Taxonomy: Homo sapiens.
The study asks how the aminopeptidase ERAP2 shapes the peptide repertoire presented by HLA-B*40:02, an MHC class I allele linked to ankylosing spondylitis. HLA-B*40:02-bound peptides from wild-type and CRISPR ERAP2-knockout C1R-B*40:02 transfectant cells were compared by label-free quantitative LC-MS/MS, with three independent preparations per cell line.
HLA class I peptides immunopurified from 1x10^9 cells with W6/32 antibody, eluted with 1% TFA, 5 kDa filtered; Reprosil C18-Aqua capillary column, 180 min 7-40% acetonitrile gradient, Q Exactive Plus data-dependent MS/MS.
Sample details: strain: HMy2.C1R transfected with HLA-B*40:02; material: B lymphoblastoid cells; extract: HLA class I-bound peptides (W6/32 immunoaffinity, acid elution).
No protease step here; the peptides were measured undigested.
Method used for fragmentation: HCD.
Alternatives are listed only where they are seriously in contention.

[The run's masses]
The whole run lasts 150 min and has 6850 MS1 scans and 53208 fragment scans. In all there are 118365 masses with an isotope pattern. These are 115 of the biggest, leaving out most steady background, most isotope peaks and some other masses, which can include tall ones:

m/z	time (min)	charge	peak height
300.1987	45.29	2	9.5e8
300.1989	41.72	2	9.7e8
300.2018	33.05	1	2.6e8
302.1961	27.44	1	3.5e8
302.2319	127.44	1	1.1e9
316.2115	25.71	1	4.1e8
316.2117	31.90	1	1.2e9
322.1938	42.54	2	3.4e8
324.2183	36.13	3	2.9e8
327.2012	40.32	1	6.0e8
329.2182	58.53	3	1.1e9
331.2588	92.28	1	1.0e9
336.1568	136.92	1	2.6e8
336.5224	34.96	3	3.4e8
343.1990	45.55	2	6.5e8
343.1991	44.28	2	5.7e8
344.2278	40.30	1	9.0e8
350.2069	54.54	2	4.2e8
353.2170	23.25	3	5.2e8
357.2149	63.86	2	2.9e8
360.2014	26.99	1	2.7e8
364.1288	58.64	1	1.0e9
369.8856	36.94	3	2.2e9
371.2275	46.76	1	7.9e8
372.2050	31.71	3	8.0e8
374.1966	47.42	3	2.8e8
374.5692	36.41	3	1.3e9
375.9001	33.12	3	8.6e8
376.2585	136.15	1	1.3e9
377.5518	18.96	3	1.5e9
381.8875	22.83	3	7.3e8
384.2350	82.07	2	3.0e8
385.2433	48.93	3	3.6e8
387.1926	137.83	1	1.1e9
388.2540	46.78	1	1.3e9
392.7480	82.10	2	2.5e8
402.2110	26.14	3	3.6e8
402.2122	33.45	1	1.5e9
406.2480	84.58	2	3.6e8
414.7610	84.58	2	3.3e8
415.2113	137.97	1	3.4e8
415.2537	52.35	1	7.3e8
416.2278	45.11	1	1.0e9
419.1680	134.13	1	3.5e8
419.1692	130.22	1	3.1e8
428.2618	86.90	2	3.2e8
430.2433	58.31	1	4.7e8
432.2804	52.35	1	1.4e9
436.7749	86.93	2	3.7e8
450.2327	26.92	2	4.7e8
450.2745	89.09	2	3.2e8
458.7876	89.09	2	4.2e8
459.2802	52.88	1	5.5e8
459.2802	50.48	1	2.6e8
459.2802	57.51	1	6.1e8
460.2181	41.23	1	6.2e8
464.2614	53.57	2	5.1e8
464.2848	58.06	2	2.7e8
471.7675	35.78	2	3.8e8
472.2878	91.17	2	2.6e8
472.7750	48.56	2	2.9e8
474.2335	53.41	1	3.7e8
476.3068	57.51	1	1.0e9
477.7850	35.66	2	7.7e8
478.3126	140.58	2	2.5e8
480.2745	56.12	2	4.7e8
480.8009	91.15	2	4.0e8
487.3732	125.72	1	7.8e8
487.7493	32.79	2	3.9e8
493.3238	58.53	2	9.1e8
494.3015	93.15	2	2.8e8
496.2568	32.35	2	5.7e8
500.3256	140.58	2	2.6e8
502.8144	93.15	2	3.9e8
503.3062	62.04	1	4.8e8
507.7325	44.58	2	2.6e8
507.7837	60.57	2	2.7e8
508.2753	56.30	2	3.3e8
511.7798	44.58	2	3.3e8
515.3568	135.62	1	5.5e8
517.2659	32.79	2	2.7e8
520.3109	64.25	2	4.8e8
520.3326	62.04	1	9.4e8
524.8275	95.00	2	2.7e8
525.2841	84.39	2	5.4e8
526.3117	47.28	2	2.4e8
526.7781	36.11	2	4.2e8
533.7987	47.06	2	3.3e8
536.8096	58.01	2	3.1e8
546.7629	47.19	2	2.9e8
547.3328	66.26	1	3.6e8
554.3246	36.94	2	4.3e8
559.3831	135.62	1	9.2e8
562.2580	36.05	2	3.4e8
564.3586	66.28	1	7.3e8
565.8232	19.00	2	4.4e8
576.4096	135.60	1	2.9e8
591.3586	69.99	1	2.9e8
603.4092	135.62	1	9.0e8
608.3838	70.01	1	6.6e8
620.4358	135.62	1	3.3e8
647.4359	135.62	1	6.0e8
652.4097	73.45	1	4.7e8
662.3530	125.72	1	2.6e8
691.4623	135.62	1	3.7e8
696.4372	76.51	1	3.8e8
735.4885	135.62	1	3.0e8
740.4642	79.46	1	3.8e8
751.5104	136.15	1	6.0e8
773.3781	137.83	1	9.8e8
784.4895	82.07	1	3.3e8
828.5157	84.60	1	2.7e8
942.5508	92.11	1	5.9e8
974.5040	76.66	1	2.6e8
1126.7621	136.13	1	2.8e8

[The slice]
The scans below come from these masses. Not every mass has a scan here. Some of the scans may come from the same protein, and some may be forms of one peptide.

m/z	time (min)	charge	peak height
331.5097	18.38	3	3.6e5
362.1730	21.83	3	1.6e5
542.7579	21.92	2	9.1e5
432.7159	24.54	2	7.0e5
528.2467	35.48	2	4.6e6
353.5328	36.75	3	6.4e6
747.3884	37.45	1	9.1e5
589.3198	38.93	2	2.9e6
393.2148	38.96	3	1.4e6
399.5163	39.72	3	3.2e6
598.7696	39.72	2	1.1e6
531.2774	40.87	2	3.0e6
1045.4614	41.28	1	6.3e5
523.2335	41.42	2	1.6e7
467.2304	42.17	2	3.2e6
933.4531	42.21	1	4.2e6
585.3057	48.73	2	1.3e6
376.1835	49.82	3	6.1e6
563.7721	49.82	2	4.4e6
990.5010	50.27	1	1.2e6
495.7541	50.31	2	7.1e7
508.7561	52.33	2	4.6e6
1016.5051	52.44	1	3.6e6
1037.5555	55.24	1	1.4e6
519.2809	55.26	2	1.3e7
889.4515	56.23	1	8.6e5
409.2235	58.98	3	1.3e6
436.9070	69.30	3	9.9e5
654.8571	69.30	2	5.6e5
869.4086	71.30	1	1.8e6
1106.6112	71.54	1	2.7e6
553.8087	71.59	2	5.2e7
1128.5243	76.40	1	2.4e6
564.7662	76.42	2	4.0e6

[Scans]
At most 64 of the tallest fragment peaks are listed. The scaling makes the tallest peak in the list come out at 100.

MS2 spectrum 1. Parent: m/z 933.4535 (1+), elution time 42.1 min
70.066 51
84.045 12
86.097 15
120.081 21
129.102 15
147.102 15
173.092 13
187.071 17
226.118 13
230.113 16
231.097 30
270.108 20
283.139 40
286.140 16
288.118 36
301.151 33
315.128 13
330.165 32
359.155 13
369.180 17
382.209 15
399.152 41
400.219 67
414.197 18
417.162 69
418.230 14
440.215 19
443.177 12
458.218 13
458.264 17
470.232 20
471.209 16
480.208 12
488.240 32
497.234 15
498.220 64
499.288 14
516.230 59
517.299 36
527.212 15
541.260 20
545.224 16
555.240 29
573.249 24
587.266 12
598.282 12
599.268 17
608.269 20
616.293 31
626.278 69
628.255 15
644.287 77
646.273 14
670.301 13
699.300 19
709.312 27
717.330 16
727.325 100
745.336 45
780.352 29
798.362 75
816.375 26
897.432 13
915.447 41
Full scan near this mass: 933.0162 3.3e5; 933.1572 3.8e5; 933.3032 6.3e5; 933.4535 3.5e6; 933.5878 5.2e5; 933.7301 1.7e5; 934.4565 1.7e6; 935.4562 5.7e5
Potential peptides:
* GETEVGATAV (confidence 0.99)
What each peak is:
- b8-H2O, 727.325
- b7, 644.287
- b9-H2O, 798.362
- b7-H2O, 626.278
- b4, 417.162
- y5-H2O, 400.219
- b5-H2O, 498.220
- b5, 516.230
- b8, 745.336
- prec-H2O, 915.447
- y6, 517.299
- b3, 288.118
- int(GATA), 301.151
- int(TEV), 330.165
- a7, 616.293
- int(ET), 231.097
- b6-H2O, 555.240
- b9, 816.375
- b6, 573.249
- b2, 187.071
- int(GAT), 230.113
- int(EVG), 286.140
- y6-H2O, 499.288
- y5, 418.230
- int(AT), 173.092
- imm E-H2O, 84.045

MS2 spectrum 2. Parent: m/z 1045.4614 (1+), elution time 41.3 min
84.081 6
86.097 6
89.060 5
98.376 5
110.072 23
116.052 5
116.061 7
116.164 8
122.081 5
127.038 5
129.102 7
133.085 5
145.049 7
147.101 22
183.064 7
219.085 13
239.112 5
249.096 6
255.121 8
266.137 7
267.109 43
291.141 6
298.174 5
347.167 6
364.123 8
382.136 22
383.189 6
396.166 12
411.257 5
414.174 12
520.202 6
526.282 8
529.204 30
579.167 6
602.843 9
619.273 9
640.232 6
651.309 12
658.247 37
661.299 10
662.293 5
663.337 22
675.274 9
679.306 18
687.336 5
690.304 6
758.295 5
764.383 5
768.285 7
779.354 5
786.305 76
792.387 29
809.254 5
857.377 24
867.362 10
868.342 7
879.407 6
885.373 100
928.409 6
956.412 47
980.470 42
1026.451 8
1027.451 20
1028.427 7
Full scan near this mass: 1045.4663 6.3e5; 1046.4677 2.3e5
Potential peptides:
* HEFDEQVAA (confidence 0.99)
What each peak is:
- b7, 885.373
- b6, 786.305
- b8, 956.412
- b2, 267.109
- b5, 658.247
- b4, 529.204
- a7, 857.377
- imm H, 110.072
- prec-H2O, 1027.451
- b3, 414.174
- b7-H2O, 867.362
- b7-NH3, 868.342
- prec-NH3, 1028.427
- a8, 928.409
- int(FDEQ), 520.202
- b5-H2O, 640.232
- y7, 779.354
- a2, 239.112
Probably co-isolated: HEDPSIISM[Oxidation], 1+, precursor 1044.47. Ions: b3 382.136, y6 663.337, b6 679.306, b7 792.387

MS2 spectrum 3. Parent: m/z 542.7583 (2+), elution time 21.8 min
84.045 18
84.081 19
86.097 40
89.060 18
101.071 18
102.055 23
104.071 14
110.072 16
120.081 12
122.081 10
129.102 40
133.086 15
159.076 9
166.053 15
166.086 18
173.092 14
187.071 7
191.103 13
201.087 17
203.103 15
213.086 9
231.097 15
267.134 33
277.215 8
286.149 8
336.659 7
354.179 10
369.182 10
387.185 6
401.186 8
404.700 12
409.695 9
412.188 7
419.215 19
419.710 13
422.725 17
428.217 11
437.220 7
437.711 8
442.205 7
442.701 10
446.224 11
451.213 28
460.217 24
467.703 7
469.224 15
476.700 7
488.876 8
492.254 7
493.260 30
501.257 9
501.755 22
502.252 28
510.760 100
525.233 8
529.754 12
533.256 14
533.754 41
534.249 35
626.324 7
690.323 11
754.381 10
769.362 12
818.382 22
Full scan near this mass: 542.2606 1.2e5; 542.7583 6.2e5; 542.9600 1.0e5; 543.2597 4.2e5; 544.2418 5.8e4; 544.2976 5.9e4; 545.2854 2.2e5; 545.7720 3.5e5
Potential peptides:
* REKM[Oxidation]EQTF (confidence 0.98)
What each peak is:
- prec-CH4SO²⁺, 510.760
- prec-H2O²⁺, 533.754
- prec-NH3²⁺, 534.249
- y2, 267.134
- b7-H2O²⁺, 451.213
- b7²⁺, 460.217
- imm E, 102.055
- b6, 818.382
- imm K-NH3, 84.081
- imm E-H2O, 84.045
- y1, 166.086
- imm Q, 101.071
- imm F, 120.081
- b5, 690.323
- b6-CH4SO, 754.381
- b6²⁺, 409.695
- b6-NH3²⁺, 401.186
- b2, 286.149
- b5-CH4SO, 626.324
- b5-H2O²⁺, 336.659

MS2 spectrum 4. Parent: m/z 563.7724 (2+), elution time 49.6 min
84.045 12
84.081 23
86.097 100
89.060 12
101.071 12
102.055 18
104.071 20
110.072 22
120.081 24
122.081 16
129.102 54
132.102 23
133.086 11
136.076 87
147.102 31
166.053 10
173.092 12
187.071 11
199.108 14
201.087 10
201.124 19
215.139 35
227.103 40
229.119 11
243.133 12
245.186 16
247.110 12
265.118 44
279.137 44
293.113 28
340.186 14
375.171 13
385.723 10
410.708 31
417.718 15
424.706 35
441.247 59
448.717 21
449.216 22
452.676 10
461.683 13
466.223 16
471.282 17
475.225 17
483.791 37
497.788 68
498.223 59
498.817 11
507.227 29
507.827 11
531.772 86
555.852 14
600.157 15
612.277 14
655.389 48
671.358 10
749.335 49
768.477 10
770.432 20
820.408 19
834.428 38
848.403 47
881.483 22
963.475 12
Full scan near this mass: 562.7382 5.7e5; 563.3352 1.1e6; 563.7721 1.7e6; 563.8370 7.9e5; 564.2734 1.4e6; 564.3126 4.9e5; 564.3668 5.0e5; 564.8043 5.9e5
Potential peptides:
* YEYRHVM[Oxidation]L (confidence 0.99)
What each peak is:
- imm L/I, 86.097
- imm Y, 136.076
- prec-CH4SO²⁺, 531.772
- b7²⁺, 498.223
- b5, 749.335
- b6, 848.403
- y2, 279.137
- a2, 265.118
- y6, 834.428
- b6²⁺, 424.706
- y2-CH4SO, 215.139
- b2, 293.113
- y1, 132.102
- imm H, 110.072
- int(EYR), 449.216
- y6-CH4SO, 770.432
- a6, 820.408
- imm E, 102.055
- y6²⁺, 417.718
- b4, 612.277
- b5²⁺, 375.171
- y7, 963.475
- imm E-H2O, 84.045

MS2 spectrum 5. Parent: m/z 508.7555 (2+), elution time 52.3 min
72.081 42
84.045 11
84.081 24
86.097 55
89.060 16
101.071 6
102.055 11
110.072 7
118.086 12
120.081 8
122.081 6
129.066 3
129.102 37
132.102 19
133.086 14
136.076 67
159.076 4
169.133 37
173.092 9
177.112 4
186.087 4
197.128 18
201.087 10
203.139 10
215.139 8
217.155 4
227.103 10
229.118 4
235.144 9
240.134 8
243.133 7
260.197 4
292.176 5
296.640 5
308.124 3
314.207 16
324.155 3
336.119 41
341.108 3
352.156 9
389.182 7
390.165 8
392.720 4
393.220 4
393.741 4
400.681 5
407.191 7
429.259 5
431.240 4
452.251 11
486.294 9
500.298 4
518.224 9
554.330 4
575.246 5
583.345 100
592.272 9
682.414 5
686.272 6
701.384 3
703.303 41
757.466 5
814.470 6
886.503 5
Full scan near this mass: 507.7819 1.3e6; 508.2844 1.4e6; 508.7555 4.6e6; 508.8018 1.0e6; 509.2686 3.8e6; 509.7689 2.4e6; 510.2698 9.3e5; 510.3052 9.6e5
Potential peptides:
* PEYQGQPVV (confidence 0.99)
What each peak is:
- imm Y, 136.076
- imm V, 72.081
- b6, 703.303
- y3, 314.207
- y1, 118.086
- imm E-H2O, 84.045
- imm E, 102.055
- b2, 227.103
- b4, 518.224
- b3, 390.165
- imm Q, 101.071
- b6-NH3, 686.272
- b5, 575.246
- y2, 217.155

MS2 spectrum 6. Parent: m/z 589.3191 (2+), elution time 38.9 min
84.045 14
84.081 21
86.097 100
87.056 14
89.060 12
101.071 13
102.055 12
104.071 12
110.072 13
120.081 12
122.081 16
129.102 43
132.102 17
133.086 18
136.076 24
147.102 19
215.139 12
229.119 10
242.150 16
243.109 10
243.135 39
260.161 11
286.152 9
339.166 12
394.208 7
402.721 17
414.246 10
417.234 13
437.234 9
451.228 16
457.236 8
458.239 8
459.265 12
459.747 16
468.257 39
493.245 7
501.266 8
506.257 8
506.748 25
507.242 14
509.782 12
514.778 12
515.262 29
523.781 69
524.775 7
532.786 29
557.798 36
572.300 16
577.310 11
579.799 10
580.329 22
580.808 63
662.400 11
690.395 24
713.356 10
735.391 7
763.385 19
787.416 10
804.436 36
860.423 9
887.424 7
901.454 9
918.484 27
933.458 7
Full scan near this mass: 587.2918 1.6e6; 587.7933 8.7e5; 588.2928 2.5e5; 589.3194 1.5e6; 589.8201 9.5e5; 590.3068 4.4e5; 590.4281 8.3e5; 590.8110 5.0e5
Potential peptides:
* REKYINNQL (confidence 0.99)
What each peak is:
- imm L/I, 86.097
- b8²⁺, 523.781
- prec-NH3²⁺, 580.808
- y2-NH3, 243.135
- b6, 804.436
- b8-NH3²⁺, 515.262
- b7, 918.484
- imm Y, 136.076
- b5, 690.395
- imm K-NH3, 84.081
- b6²⁺, 402.721
- y1, 132.102
- b7-NH3²⁺, 451.228
- b7²⁺, 459.747
- y2-H2O, 242.150
- imm N, 87.056
- imm E-H2O, 84.045
- imm Q, 101.071
- imm E, 102.055
- a5, 662.400
- b4, 577.310
- y2, 260.161
- b3, 414.246
- b6-NH3, 787.416
- int(NQ), 243.109
- b7-NH3, 901.454
- b2, 286.152
- b6-NH3²⁺, 394.208

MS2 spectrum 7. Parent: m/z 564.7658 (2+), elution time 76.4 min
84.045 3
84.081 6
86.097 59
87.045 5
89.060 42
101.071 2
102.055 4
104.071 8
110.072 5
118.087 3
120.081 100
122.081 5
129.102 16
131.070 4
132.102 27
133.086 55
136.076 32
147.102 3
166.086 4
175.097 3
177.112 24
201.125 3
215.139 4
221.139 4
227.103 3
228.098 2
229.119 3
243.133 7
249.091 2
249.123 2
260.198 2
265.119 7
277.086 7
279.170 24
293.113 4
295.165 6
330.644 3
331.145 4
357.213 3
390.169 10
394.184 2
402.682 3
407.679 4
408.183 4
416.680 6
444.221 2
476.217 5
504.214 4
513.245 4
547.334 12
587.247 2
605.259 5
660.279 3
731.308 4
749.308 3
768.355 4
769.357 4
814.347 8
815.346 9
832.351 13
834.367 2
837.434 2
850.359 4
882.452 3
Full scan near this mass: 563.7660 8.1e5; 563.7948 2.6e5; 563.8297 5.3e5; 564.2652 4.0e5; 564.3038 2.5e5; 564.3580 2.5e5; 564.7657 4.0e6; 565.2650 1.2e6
Potential peptides:
* M[Oxidation]EINTSGTFL (confidence 0.99)
What each peak is:
- imm F, 120.081
- imm L/I, 86.097
- y1, 132.102
- y2, 279.170
- b8-H2O, 832.351
- b3, 390.169
- b2, 277.086
- int(EI), 243.133
- b5, 605.259
- a4, 476.217
- int(EI-CO), 215.139
- b8, 850.359
- b4, 504.214
- b7-H2O, 731.308
- imm E, 102.055
- imm E-H2O, 84.045
- b7, 749.308
- int(TF), 249.123
- b5-H2O, 587.247
- a2, 249.091

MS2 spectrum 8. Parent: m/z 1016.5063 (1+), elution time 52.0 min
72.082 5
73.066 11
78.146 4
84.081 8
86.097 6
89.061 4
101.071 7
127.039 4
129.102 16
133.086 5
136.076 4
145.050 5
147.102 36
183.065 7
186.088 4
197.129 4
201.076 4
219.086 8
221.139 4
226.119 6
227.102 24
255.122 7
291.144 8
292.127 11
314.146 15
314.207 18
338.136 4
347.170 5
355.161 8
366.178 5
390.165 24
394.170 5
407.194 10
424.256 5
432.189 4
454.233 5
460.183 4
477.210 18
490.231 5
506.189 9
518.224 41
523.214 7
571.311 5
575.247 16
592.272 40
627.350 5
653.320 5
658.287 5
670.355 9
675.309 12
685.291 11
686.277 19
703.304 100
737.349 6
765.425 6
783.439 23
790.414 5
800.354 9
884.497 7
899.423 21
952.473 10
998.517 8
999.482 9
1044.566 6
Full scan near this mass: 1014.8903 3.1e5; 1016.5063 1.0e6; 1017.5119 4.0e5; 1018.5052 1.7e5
The same neutral mass as scan 5, in a different charge state and at about the same time. Recurring here: that scan's b2, b3, b4, b5, b6 and y3.
Potential peptides:
* PEYQGQPVV (confidence 0.99)
What each peak is:
- b6, 703.304
- b4, 518.224
- b2, 227.102
- b3, 390.165
- b8, 899.423
- b6-NH3, 686.277
- y3, 314.207
- int(YQGQ), 477.210
- b5, 575.247
- int(QGQ), 314.146
- a6, 675.309
- b6-H2O, 685.291
- int(YQ), 292.127
- b7, 800.354
- prec-NH3, 999.482
- imm Q, 101.071
- int(QP), 226.119
- y6, 627.350
- y7, 790.414
- imm V, 72.082
- a4, 490.231
- y4-H2O, 424.256
- imm Y, 136.076
- int(QG), 186.088
- int(PV), 197.129

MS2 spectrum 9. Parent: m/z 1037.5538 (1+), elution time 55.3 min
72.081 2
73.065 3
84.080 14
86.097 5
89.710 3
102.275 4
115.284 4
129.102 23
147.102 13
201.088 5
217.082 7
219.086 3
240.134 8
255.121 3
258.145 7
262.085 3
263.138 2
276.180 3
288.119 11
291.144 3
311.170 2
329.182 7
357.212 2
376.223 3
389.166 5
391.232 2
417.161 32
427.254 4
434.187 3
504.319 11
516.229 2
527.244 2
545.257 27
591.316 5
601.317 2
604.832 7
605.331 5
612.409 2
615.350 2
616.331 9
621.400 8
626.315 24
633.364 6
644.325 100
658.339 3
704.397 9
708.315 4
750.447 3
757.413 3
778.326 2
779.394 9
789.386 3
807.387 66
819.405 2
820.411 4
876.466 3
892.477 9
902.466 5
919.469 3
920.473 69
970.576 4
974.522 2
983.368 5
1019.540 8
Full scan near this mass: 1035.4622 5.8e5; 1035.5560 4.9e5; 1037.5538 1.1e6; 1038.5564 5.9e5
Potential peptides:
* SEAEKVYIV (confidence 0.99)
What each peak is:
- b6, 644.325
- b8, 920.473
- b7, 807.387
- b4, 417.161
- b5, 545.257
- b6-H2O, 626.315
- imm K-NH3, 84.080
- b3, 288.119
- int(KVYI), 504.319
- a6, 616.331
- a7, 779.394
- a8, 892.477
- y5, 621.400
- int(EK-H2O), 240.134
- prec-H2O, 1019.540
- int(EK), 258.145
- b2, 217.082
- int(AEK), 329.182
- int(EA), 201.088
- imm L/I, 86.097
- a4, 389.166
- b8-H2O, 902.466
- y3-H2O, 376.223
- y6, 750.447
- b5-H2O, 527.244
- int(VY), 263.138
- int(EKV), 357.212
- int(AEK-H2O), 311.170
- imm V, 72.081
- int(KVY), 391.232

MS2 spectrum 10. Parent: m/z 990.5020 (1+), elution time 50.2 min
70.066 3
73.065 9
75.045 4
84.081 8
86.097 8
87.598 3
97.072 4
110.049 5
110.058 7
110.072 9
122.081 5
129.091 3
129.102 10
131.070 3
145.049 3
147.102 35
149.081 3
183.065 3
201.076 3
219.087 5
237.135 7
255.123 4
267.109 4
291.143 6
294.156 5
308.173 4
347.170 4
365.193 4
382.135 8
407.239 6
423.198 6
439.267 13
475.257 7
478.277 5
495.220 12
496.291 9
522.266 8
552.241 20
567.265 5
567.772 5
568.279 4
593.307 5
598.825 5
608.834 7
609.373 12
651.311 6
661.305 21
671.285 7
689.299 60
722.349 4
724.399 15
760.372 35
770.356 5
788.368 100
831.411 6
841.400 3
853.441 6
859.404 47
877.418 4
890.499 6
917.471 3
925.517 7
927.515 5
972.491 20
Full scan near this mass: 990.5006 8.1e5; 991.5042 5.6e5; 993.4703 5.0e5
Potential peptides:
* HEDLGHVAL (confidence 0.99)
What each peak is:
- b7, 788.368
- b6, 689.299
- b8, 859.404
- a7, 760.372
- a6, 661.305
- prec-H2O, 972.491
- b5, 552.241
- y7, 724.399
- y4, 439.267
- y6, 609.373
- b4, 495.220
- imm H, 110.072
- y5, 496.291
- b3, 382.135
- imm L/I, 86.097
- int(HV), 237.135
- b6-H2O, 671.285
- a8, 831.411
- y8, 853.441
- int(LGHV), 407.239
- int(DLGH), 423.198
- int(GHV), 294.156
- b7-H2O, 770.356
- int(LGH), 308.173
- b2, 267.109
- int(GHVA), 365.193
- b8-H2O, 841.400

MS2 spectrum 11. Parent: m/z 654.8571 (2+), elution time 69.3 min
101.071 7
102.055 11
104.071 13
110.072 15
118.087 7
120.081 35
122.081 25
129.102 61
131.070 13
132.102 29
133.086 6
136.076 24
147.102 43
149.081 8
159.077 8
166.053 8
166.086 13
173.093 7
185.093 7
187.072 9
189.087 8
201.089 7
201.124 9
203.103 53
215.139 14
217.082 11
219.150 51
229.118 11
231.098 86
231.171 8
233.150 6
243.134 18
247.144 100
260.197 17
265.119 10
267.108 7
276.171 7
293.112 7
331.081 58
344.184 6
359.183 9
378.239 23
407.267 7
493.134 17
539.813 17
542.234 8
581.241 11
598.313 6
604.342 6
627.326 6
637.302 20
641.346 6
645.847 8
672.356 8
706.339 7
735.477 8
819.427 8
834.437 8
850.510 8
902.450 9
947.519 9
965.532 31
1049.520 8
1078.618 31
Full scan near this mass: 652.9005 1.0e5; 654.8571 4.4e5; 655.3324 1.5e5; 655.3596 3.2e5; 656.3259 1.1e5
Potential peptides:
* TEIDDTKVFKI (confidence 0.99)
What each peak is:
- b2, 231.098
- a2, 203.103
- imm F, 120.081
- y8, 965.532
- y9, 1078.618
- y1, 132.102
- y9²⁺, 539.813
- y2, 260.197
- imm E, 102.055
- y8-H2O, 947.519
- b8, 902.450
- y7, 850.510
- y6, 735.477
- b9, 1049.520
- prec-H2O²⁺, 645.847
- y3, 407.267
- y10²⁺, 604.342
- b3, 344.184

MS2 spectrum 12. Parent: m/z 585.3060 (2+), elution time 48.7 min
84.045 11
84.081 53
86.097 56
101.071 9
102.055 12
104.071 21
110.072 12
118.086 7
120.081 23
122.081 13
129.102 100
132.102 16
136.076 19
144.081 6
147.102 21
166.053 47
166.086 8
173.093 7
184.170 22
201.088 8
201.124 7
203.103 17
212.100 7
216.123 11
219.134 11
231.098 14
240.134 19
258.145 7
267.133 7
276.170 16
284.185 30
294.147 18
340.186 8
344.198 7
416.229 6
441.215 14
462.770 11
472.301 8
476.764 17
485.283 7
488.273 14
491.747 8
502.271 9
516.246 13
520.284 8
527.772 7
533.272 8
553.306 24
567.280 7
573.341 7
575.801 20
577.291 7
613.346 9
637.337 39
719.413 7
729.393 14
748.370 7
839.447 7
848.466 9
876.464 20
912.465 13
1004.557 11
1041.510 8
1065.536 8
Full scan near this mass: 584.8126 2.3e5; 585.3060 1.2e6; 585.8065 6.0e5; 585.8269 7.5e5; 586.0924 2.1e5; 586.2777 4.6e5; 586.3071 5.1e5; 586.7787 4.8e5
Potential peptides:
* KEFQPVFKM[Oxidation] (confidence 0.99)
What each peak is:
- imm K-NH3, 84.081
- y1, 166.053
- y5, 637.337
- prec-CH4SO²⁺, 553.306
- imm F, 120.081
- b7, 876.464
- b2-H2O, 240.134
- y2, 294.147
- y3, 441.215
- b6, 729.393
- y7, 912.465
- b4-NH3, 516.246
- imm E, 102.055
- b8, 1004.557
- imm E-H2O, 84.045
- a7, 848.466
- imm Q, 101.071
- b4, 533.272
- y8, 1041.510
- b2, 258.145
- y6-NH3, 748.370
- int(PVF), 344.198
- y5-CH4SO, 573.341

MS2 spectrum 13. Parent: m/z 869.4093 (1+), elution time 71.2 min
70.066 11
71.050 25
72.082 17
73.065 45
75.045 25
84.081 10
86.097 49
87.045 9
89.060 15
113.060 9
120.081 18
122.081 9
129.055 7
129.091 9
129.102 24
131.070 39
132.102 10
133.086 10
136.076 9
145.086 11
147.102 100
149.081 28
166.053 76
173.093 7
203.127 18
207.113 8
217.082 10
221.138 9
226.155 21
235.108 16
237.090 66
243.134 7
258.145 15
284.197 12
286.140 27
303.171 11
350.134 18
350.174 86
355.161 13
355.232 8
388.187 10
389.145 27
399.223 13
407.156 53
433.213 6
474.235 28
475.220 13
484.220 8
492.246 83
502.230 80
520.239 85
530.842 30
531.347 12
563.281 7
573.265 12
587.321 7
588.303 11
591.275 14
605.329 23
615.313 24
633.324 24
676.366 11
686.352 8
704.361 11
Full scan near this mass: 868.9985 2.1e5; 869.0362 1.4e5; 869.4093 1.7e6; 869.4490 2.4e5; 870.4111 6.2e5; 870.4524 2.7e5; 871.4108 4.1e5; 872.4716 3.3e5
Potential peptides:
* SFDGIIAM[Oxidation] (confidence 0.99)
What each peak is:
- y3, 350.174
- b5, 520.239
- a5, 492.246
- b5-H2O, 502.230
- y1, 166.053
- y2, 237.090
- b4, 407.156
- imm L/I, 86.097
- b4-H2O, 389.145
- int(DGI), 286.140
- b6-H2O, 615.313
- b6, 633.324
- a6, 605.329
- b3, 350.134
- imm F, 120.081
- b2, 235.108
- int(DGII), 399.223
- int(GII), 284.197
- a7, 676.366
- b7, 704.361
- b7-H2O, 686.352
- a2, 207.113
- int(GIIA), 355.232
- y2-CH4SO, 173.093

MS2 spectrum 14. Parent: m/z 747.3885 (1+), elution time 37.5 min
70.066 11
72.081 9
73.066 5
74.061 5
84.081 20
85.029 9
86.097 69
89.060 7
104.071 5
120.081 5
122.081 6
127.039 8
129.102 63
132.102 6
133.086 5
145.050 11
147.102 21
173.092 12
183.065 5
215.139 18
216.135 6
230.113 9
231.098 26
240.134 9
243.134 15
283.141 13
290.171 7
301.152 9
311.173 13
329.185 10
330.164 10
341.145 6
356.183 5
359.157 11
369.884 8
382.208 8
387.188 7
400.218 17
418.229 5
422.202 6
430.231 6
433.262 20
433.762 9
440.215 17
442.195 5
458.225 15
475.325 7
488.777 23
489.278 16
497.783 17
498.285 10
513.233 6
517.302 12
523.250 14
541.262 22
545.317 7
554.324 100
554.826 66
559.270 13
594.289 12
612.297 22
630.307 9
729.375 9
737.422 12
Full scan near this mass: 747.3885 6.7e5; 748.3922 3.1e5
Against scan 1, this peptide measures about 186.06 Da lighter. Shared peaks include scan 1's y5 and y6. Moved by the same mass: that scan's b4 to 231.098 (b2 here), b5 to 330.164 (b3 here), b6 to 387.188 (b4 here), b7 to 458.225 (b5 here), b8 to 559.270 (b6 here).
Potential peptides:
* TEVGATAV (confidence 0.99)
What each peak is:
- b2, 231.098
- b6-H2O, 541.262
- b7-H2O, 612.297
- b5-H2O, 440.215
- y5-H2O, 400.218
- b5, 458.225
- b6, 559.270
- y6, 517.302
- int(VGAT), 329.185
- b3, 330.164
- int(GATA), 301.152
- imm V, 72.081
- int(GAT), 230.113
- prec-H2O, 729.375
- b7, 630.307
- y3, 290.171
- b4, 387.188
- a5, 430.231
- a1, 74.061
- y5, 418.229

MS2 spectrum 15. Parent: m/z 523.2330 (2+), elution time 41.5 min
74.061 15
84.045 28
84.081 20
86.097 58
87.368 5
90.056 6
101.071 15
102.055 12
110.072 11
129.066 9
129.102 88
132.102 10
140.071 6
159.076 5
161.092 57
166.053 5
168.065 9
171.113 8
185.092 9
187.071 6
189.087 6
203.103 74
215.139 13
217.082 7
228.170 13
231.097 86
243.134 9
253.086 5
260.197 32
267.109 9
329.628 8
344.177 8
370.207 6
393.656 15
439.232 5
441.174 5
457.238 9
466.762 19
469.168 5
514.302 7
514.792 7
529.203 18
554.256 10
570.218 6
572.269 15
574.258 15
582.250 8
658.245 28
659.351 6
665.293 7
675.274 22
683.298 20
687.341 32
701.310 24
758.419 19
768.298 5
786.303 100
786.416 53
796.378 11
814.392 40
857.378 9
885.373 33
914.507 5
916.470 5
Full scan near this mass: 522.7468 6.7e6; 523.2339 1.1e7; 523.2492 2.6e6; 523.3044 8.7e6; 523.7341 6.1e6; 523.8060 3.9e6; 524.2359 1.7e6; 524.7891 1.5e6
Same neutral mass as scan 2, at another charge and at about the same time. The peaks in common include scan 2's b2, b4, b5, b6 and b7.
Potential peptides:
* HEFDEQVAA (confidence 0.99)
What each peak is:
- b6, 786.303
- y2, 161.092
- b7, 885.373
- b5, 658.245
- imm E-H2O, 84.045
- b4, 529.203
- b6²⁺, 393.656
- imm Q, 101.071
- imm E, 102.055
- imm H, 110.072
- a7, 857.378
- b2, 267.109
- b5²⁺, 329.628
- y1, 90.056
- b6-H2O, 768.298
Probably co-isolated: TEIEDSHTL, 2+, precursor 522.75. Ions: y1 132.102, b2 231.097, y3 370.207, y4 457.238, y5 572.269, y6 701.310, y7 814.392

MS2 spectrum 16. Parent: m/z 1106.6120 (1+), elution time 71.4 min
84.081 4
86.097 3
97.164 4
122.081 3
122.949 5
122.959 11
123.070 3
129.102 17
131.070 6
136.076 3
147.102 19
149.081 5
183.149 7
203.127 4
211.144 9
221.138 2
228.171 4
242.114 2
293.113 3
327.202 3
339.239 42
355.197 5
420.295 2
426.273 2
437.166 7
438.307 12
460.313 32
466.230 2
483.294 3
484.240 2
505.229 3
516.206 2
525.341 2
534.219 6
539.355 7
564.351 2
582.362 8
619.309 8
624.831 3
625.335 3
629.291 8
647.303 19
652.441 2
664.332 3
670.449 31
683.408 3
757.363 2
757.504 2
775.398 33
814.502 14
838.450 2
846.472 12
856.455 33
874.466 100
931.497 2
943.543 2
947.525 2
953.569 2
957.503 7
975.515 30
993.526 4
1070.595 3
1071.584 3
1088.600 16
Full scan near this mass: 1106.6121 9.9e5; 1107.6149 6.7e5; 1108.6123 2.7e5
Potential peptides:
* YEGSPIKVTL (confidence 0.99)
What each peak is:
- b8, 874.466
- int(PIK), 339.239
- b8-H2O, 856.455
- b7, 775.398
- y4, 460.313
- y6, 670.449
- b9, 975.515
- b6, 647.303
- prec-H2O, 1088.600
- y8, 814.502
- int(PIKV), 438.307
- a8, 846.472
- int(PI), 211.144
- a6, 619.309
- b6-H2O, 629.291
- b9-H2O, 957.503
- b4, 437.166
- int(PI-CO), 183.149
- int(PIKVT), 539.355
- b5, 534.219
- int(GSPI), 355.197
- int(KV), 228.171
- imm K-NH3, 84.081
- imm L/I, 86.097
- b2, 293.113
- imm Y, 136.076
- b5-H2O, 516.206
- y6-H2O, 652.441
- int(GSP), 242.114
- int(SPIK), 426.273
- y9, 943.543
- a9, 947.525

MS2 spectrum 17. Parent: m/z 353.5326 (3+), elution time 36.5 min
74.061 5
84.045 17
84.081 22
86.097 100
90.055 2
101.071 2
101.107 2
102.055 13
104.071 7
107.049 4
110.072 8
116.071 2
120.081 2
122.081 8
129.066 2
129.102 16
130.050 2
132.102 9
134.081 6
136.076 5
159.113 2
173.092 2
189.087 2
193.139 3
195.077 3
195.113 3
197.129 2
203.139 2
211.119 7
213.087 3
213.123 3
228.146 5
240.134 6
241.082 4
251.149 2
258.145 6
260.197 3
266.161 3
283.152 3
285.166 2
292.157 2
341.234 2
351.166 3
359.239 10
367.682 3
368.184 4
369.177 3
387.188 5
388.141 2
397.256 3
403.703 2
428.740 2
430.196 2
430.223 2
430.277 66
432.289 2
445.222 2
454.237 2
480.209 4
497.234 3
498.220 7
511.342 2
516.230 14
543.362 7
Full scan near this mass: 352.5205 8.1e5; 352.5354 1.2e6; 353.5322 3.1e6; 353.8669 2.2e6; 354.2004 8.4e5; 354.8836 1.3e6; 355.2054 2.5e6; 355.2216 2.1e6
Potential peptides:
* KEEEIARIA (confidence 0.99)
What each peak is:
- imm L/I, 86.097
- y4, 430.277
- imm K-NH3, 84.081
- imm E-H2O, 84.045
- b4, 516.230
- imm E, 102.055
- y3, 359.239
- y5, 543.362
- b4-H2O, 498.220
- b2-H2O, 240.134
- b2, 258.145
- b3, 387.188
- int(AR), 228.146
- b3-H2O, 369.177
- y2, 203.139
- y1, 90.055
- a1, 101.107

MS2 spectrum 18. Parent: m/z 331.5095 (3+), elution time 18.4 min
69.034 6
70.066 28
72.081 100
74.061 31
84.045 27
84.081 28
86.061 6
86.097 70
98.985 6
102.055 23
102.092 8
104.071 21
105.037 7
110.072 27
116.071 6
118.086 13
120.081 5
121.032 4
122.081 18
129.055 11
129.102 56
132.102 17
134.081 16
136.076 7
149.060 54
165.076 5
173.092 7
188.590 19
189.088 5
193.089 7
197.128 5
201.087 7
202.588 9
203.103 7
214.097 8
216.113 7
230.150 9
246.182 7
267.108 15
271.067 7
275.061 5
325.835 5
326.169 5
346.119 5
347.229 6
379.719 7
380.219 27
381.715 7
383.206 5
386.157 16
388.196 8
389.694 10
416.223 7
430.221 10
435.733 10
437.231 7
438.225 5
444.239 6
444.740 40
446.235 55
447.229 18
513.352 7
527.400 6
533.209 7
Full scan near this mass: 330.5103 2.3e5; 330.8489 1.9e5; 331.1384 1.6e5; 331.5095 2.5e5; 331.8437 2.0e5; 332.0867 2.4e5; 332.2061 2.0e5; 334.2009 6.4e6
Potential peptides:
* HEHEITKV (confidence 0.99)
What each peak is:
- imm V, 72.081
- imm L/I, 86.097
- imm T, 74.061
- imm K-NH3, 84.081
- imm E-H2O, 84.045
- imm H, 110.072
- imm E, 102.055
- b3-H2O, 386.157
- b2, 267.108
- y1, 118.086
- b3²⁺, 202.588
- y2, 246.182
- b4, 533.209
- y3, 347.229
- prec-NH3³⁺ iso1, 326.169
- prec-NH3³⁺, 325.835
- b7²⁺, 438.225

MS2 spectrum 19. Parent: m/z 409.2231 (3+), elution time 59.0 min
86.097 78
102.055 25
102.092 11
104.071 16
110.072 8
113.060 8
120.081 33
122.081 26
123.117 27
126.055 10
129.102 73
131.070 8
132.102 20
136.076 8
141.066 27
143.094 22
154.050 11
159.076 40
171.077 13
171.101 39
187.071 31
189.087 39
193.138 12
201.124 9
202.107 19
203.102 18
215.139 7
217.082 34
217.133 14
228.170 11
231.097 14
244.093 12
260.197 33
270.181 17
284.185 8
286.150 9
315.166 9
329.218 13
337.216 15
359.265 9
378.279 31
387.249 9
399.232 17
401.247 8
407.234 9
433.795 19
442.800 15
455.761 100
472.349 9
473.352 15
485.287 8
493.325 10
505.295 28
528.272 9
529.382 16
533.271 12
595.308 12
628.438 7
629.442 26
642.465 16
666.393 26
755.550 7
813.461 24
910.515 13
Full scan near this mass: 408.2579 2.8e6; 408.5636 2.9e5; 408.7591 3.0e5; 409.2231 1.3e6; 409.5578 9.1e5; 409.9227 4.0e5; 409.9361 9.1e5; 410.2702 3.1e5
Potential peptides:
* SEVPFSKRYL (confidence 0.99)
What each peak is:
- y7²⁺, 455.761
- imm L/I, 86.097
- a2, 189.087
- b2, 217.082
- imm F, 120.081
- y8²⁺, 505.295
- y5, 666.393
- imm E, 102.055
- y6, 813.461
- y1, 132.102
- y7, 910.515
- y6²⁺, 407.234
- imm Y, 136.076
Probably co-isolated: GEGVIVKI, 2+, precursor 407.76. Ions: b2 187.071, b3 244.093, y2 260.197, y3 359.265, y4 472.349, y6 628.438

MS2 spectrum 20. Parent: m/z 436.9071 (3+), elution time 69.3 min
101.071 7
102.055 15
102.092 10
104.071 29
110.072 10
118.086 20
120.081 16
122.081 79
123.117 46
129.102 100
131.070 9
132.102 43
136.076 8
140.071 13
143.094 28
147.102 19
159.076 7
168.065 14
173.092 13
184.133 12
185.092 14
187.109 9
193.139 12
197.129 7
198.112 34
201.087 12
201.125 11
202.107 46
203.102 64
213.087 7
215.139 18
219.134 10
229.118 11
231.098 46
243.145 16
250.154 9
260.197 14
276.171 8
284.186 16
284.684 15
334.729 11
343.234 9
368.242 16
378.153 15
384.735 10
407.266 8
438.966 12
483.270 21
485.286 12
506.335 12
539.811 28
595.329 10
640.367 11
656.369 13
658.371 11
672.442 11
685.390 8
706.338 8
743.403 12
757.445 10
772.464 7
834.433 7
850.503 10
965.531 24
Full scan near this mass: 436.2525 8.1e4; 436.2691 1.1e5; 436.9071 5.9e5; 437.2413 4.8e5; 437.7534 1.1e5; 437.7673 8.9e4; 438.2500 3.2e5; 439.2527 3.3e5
The same neutral mass as scan 11, in a different charge state and at about the same time. The peaks in common include that scan's b2, y1, y2, y3, y7, y8 and y9²⁺.
Potential peptides:
* TEIDDTKVFKI (confidence 0.99)
What each peak is:
- a2, 203.102
- b2, 231.098
- y1, 132.102
- y9²⁺, 539.811
- y8, 965.531
- y8²⁺, 483.270
- imm F, 120.081
- y6²⁺, 368.242
- imm E, 102.055
- y2, 260.197
- y4, 506.335
- y7, 850.503
- y10-H2O²⁺, 595.329
- y3, 407.266
- b2-H2O, 213.087

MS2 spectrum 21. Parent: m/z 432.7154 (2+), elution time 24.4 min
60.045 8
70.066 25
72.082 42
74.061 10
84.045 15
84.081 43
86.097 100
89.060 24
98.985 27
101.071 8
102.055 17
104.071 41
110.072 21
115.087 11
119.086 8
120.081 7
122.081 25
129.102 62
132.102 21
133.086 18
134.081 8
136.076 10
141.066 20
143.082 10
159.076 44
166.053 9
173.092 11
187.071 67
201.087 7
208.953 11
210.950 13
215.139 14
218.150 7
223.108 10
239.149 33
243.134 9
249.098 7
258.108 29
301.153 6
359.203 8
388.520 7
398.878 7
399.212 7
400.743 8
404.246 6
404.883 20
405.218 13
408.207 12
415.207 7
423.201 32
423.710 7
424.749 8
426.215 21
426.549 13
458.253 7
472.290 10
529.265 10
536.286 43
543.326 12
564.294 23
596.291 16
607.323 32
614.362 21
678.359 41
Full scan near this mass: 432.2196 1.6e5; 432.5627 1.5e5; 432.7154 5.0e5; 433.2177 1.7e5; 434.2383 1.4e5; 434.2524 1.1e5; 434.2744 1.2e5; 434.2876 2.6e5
Potential peptides:
* GEAALTRM[Oxidation] (confidence 0.99)
What each peak is:
- imm L/I, 86.097
- b2, 187.071
- a2, 159.076
- y4, 536.286
- y6, 678.359
- y3, 423.201
- y5, 607.323
- b3, 258.108
- y6-CH4SO, 614.362
- imm E, 102.055
- imm E-H2O, 84.045
- y5-CH4SO, 543.326
- y4-CH4SO, 472.290
- imm T, 74.061
- y1, 166.053
- y3-CH4SO, 359.203
- prec-H2O²⁺, 423.710

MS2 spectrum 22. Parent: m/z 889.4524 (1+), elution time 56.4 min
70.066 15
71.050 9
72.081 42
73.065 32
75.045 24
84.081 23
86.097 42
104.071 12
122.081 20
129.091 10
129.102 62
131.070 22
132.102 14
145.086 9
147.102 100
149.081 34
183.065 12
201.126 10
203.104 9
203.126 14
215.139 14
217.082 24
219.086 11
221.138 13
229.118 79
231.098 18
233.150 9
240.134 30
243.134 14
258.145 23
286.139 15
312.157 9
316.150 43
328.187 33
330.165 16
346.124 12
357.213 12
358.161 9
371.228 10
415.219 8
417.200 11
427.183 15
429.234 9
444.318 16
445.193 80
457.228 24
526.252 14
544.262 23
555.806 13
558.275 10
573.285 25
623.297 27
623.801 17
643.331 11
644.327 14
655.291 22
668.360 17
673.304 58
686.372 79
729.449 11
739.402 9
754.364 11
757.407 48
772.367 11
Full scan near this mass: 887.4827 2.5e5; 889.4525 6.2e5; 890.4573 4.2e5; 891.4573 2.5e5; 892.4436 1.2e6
Potential peptides:
* VEVETDVV (confidence 0.98)
What each peak is:
- int(VETD), 445.193
- b2, 229.118
- b6, 673.304
- int(TDV), 316.150
- imm V, 72.081
- b3, 328.187
- b4, 457.228
- y5-H2O, 544.262
- b6-H2O, 655.291
- int(VET), 330.165
- int(ETD), 346.124
- b7, 772.367
- y6-H2O, 643.331
- b7-H2O, 754.364
- a2, 201.126
- b5, 558.275
- int(EVE), 358.161
- int(VET-H2O), 312.157
- a4, 429.234
- y4-H2O, 415.219

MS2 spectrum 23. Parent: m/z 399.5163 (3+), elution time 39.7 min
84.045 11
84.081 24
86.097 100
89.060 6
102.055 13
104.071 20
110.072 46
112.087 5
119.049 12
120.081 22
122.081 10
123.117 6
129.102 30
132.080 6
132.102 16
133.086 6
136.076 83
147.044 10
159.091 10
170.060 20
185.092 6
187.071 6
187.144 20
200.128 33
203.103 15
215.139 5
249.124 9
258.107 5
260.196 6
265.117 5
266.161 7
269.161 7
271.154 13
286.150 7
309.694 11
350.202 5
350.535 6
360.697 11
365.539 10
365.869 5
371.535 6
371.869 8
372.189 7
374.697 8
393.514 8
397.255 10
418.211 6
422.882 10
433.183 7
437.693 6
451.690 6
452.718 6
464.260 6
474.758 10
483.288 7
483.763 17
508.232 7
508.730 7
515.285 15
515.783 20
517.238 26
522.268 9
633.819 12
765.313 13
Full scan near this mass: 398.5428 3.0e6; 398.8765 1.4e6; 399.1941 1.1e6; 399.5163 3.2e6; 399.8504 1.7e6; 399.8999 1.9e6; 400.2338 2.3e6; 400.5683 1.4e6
Potential peptides:
* YERDSNYHL (confidence 0.99)
What each peak is:
- imm L/I, 86.097
- imm Y, 136.076
- imm H, 110.072
- y8²⁺, 517.238
- y1, 132.102
- b6, 765.313
- imm E, 102.055
- imm E-H2O, 84.045
- prec-H2O³⁺, 393.514
- y8-NH3²⁺, 508.730
- y2, 269.161
- y8-H2O²⁺, 508.232
- y7²⁺, 452.718
- a2, 265.117
- imm R-NH3, 112.087

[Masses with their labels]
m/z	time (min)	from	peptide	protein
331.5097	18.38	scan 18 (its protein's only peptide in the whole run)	HEHEITKV	WDR31 (rests on one peptide)
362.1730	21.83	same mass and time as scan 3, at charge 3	REKM[Oxidation]EQTF	TIAM2
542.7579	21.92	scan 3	REKM[Oxidation]EQTF	TIAM2
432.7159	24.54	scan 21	GEAALTRM[Oxidation]	DYNC2I2
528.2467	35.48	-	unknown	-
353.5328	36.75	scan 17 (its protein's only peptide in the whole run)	KEEEIARIA	TCEA2 (rests on one peptide)
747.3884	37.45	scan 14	TEVGATAV	DYNC2I2
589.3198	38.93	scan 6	REKYINNQL	IFT57
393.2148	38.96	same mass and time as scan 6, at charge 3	REKYINNQL	IFT57
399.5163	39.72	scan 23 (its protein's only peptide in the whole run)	YERDSNYHL	GLUD2 (or a close relative) (rests on one peptide)
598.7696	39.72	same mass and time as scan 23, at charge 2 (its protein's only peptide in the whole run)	YERDSNYHL	GLUD2 (or a close relative) (rests on one peptide)
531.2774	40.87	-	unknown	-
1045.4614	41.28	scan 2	HEFDEQVAA	HERC2
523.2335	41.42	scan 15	HEFDEQVAA	HERC2
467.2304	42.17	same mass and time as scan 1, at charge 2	GETEVGATAV	DYNC2I2
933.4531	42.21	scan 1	GETEVGATAV	DYNC2I2
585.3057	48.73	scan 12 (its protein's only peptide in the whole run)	KEFQPVFKM[Oxidation]	HEATR3 (rests on one peptide)
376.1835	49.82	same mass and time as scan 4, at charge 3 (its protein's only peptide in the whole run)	YEYRHVM[Oxidation]L	CKS2 (rests on one peptide)
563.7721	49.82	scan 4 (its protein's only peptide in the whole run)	YEYRHVM[Oxidation]L	CKS2 (rests on one peptide)
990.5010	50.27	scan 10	HEDLGHVAL	HERC2 (or a close relative)
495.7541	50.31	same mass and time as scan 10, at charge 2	HEDLGHVAL	HERC2 (or a close relative)
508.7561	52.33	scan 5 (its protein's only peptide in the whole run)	PEYQGQPVV	CBLL1 (rests on one peptide)
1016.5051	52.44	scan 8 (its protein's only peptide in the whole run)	PEYQGQPVV	CBLL1 (rests on one peptide)
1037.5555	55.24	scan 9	SEAEKVYIV	EXOSC7
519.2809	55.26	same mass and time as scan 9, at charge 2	SEAEKVYIV	EXOSC7
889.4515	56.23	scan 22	VEVETDVV	EXOSC7
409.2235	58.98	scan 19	SEVPFSKRYL	RPL22
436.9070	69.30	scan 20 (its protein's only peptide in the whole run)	TEIDDTKVFKI	DAAM1 (rests on one peptide)
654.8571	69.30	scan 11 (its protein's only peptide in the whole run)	TEIDDTKVFKI	DAAM1 (rests on one peptide)
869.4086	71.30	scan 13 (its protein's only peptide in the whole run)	SFDGIIAM[Oxidation]	SUPT4H1 (rests on one peptide)
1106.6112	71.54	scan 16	YEGSPIKVTL	NPM1
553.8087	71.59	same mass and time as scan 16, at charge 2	YEGSPIKVTL	NPM1
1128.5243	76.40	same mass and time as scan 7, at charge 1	M[Oxidation]EINTSGTFL	GINS2
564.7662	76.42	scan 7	M[Oxidation]EINTSGTFL	GINS2

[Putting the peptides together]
- Scans 1, 14 and 21: 3 peptides of Cytoplasmic dynein 2 intermediate chain 2 (DYNC2I2, Q96EX3). These scans cover residues 331-340 and 367-374 of its 536 residues.
- Scans 2, 10 and 15: 2 peptides of E3 ubiquitin-protein ligase HERC2 (HERC2, O95714). These scans cover residues 1447-1455 and 4640-4648 of its 4834 residues. 1 of the peptides could also come from a close relative.
- Scans 9 and 22: 2 peptides of Exosome complex component RRP42 (EXOSC7, Q15024). These scans cover residues 7-15 and 35-42 of its 291 residues.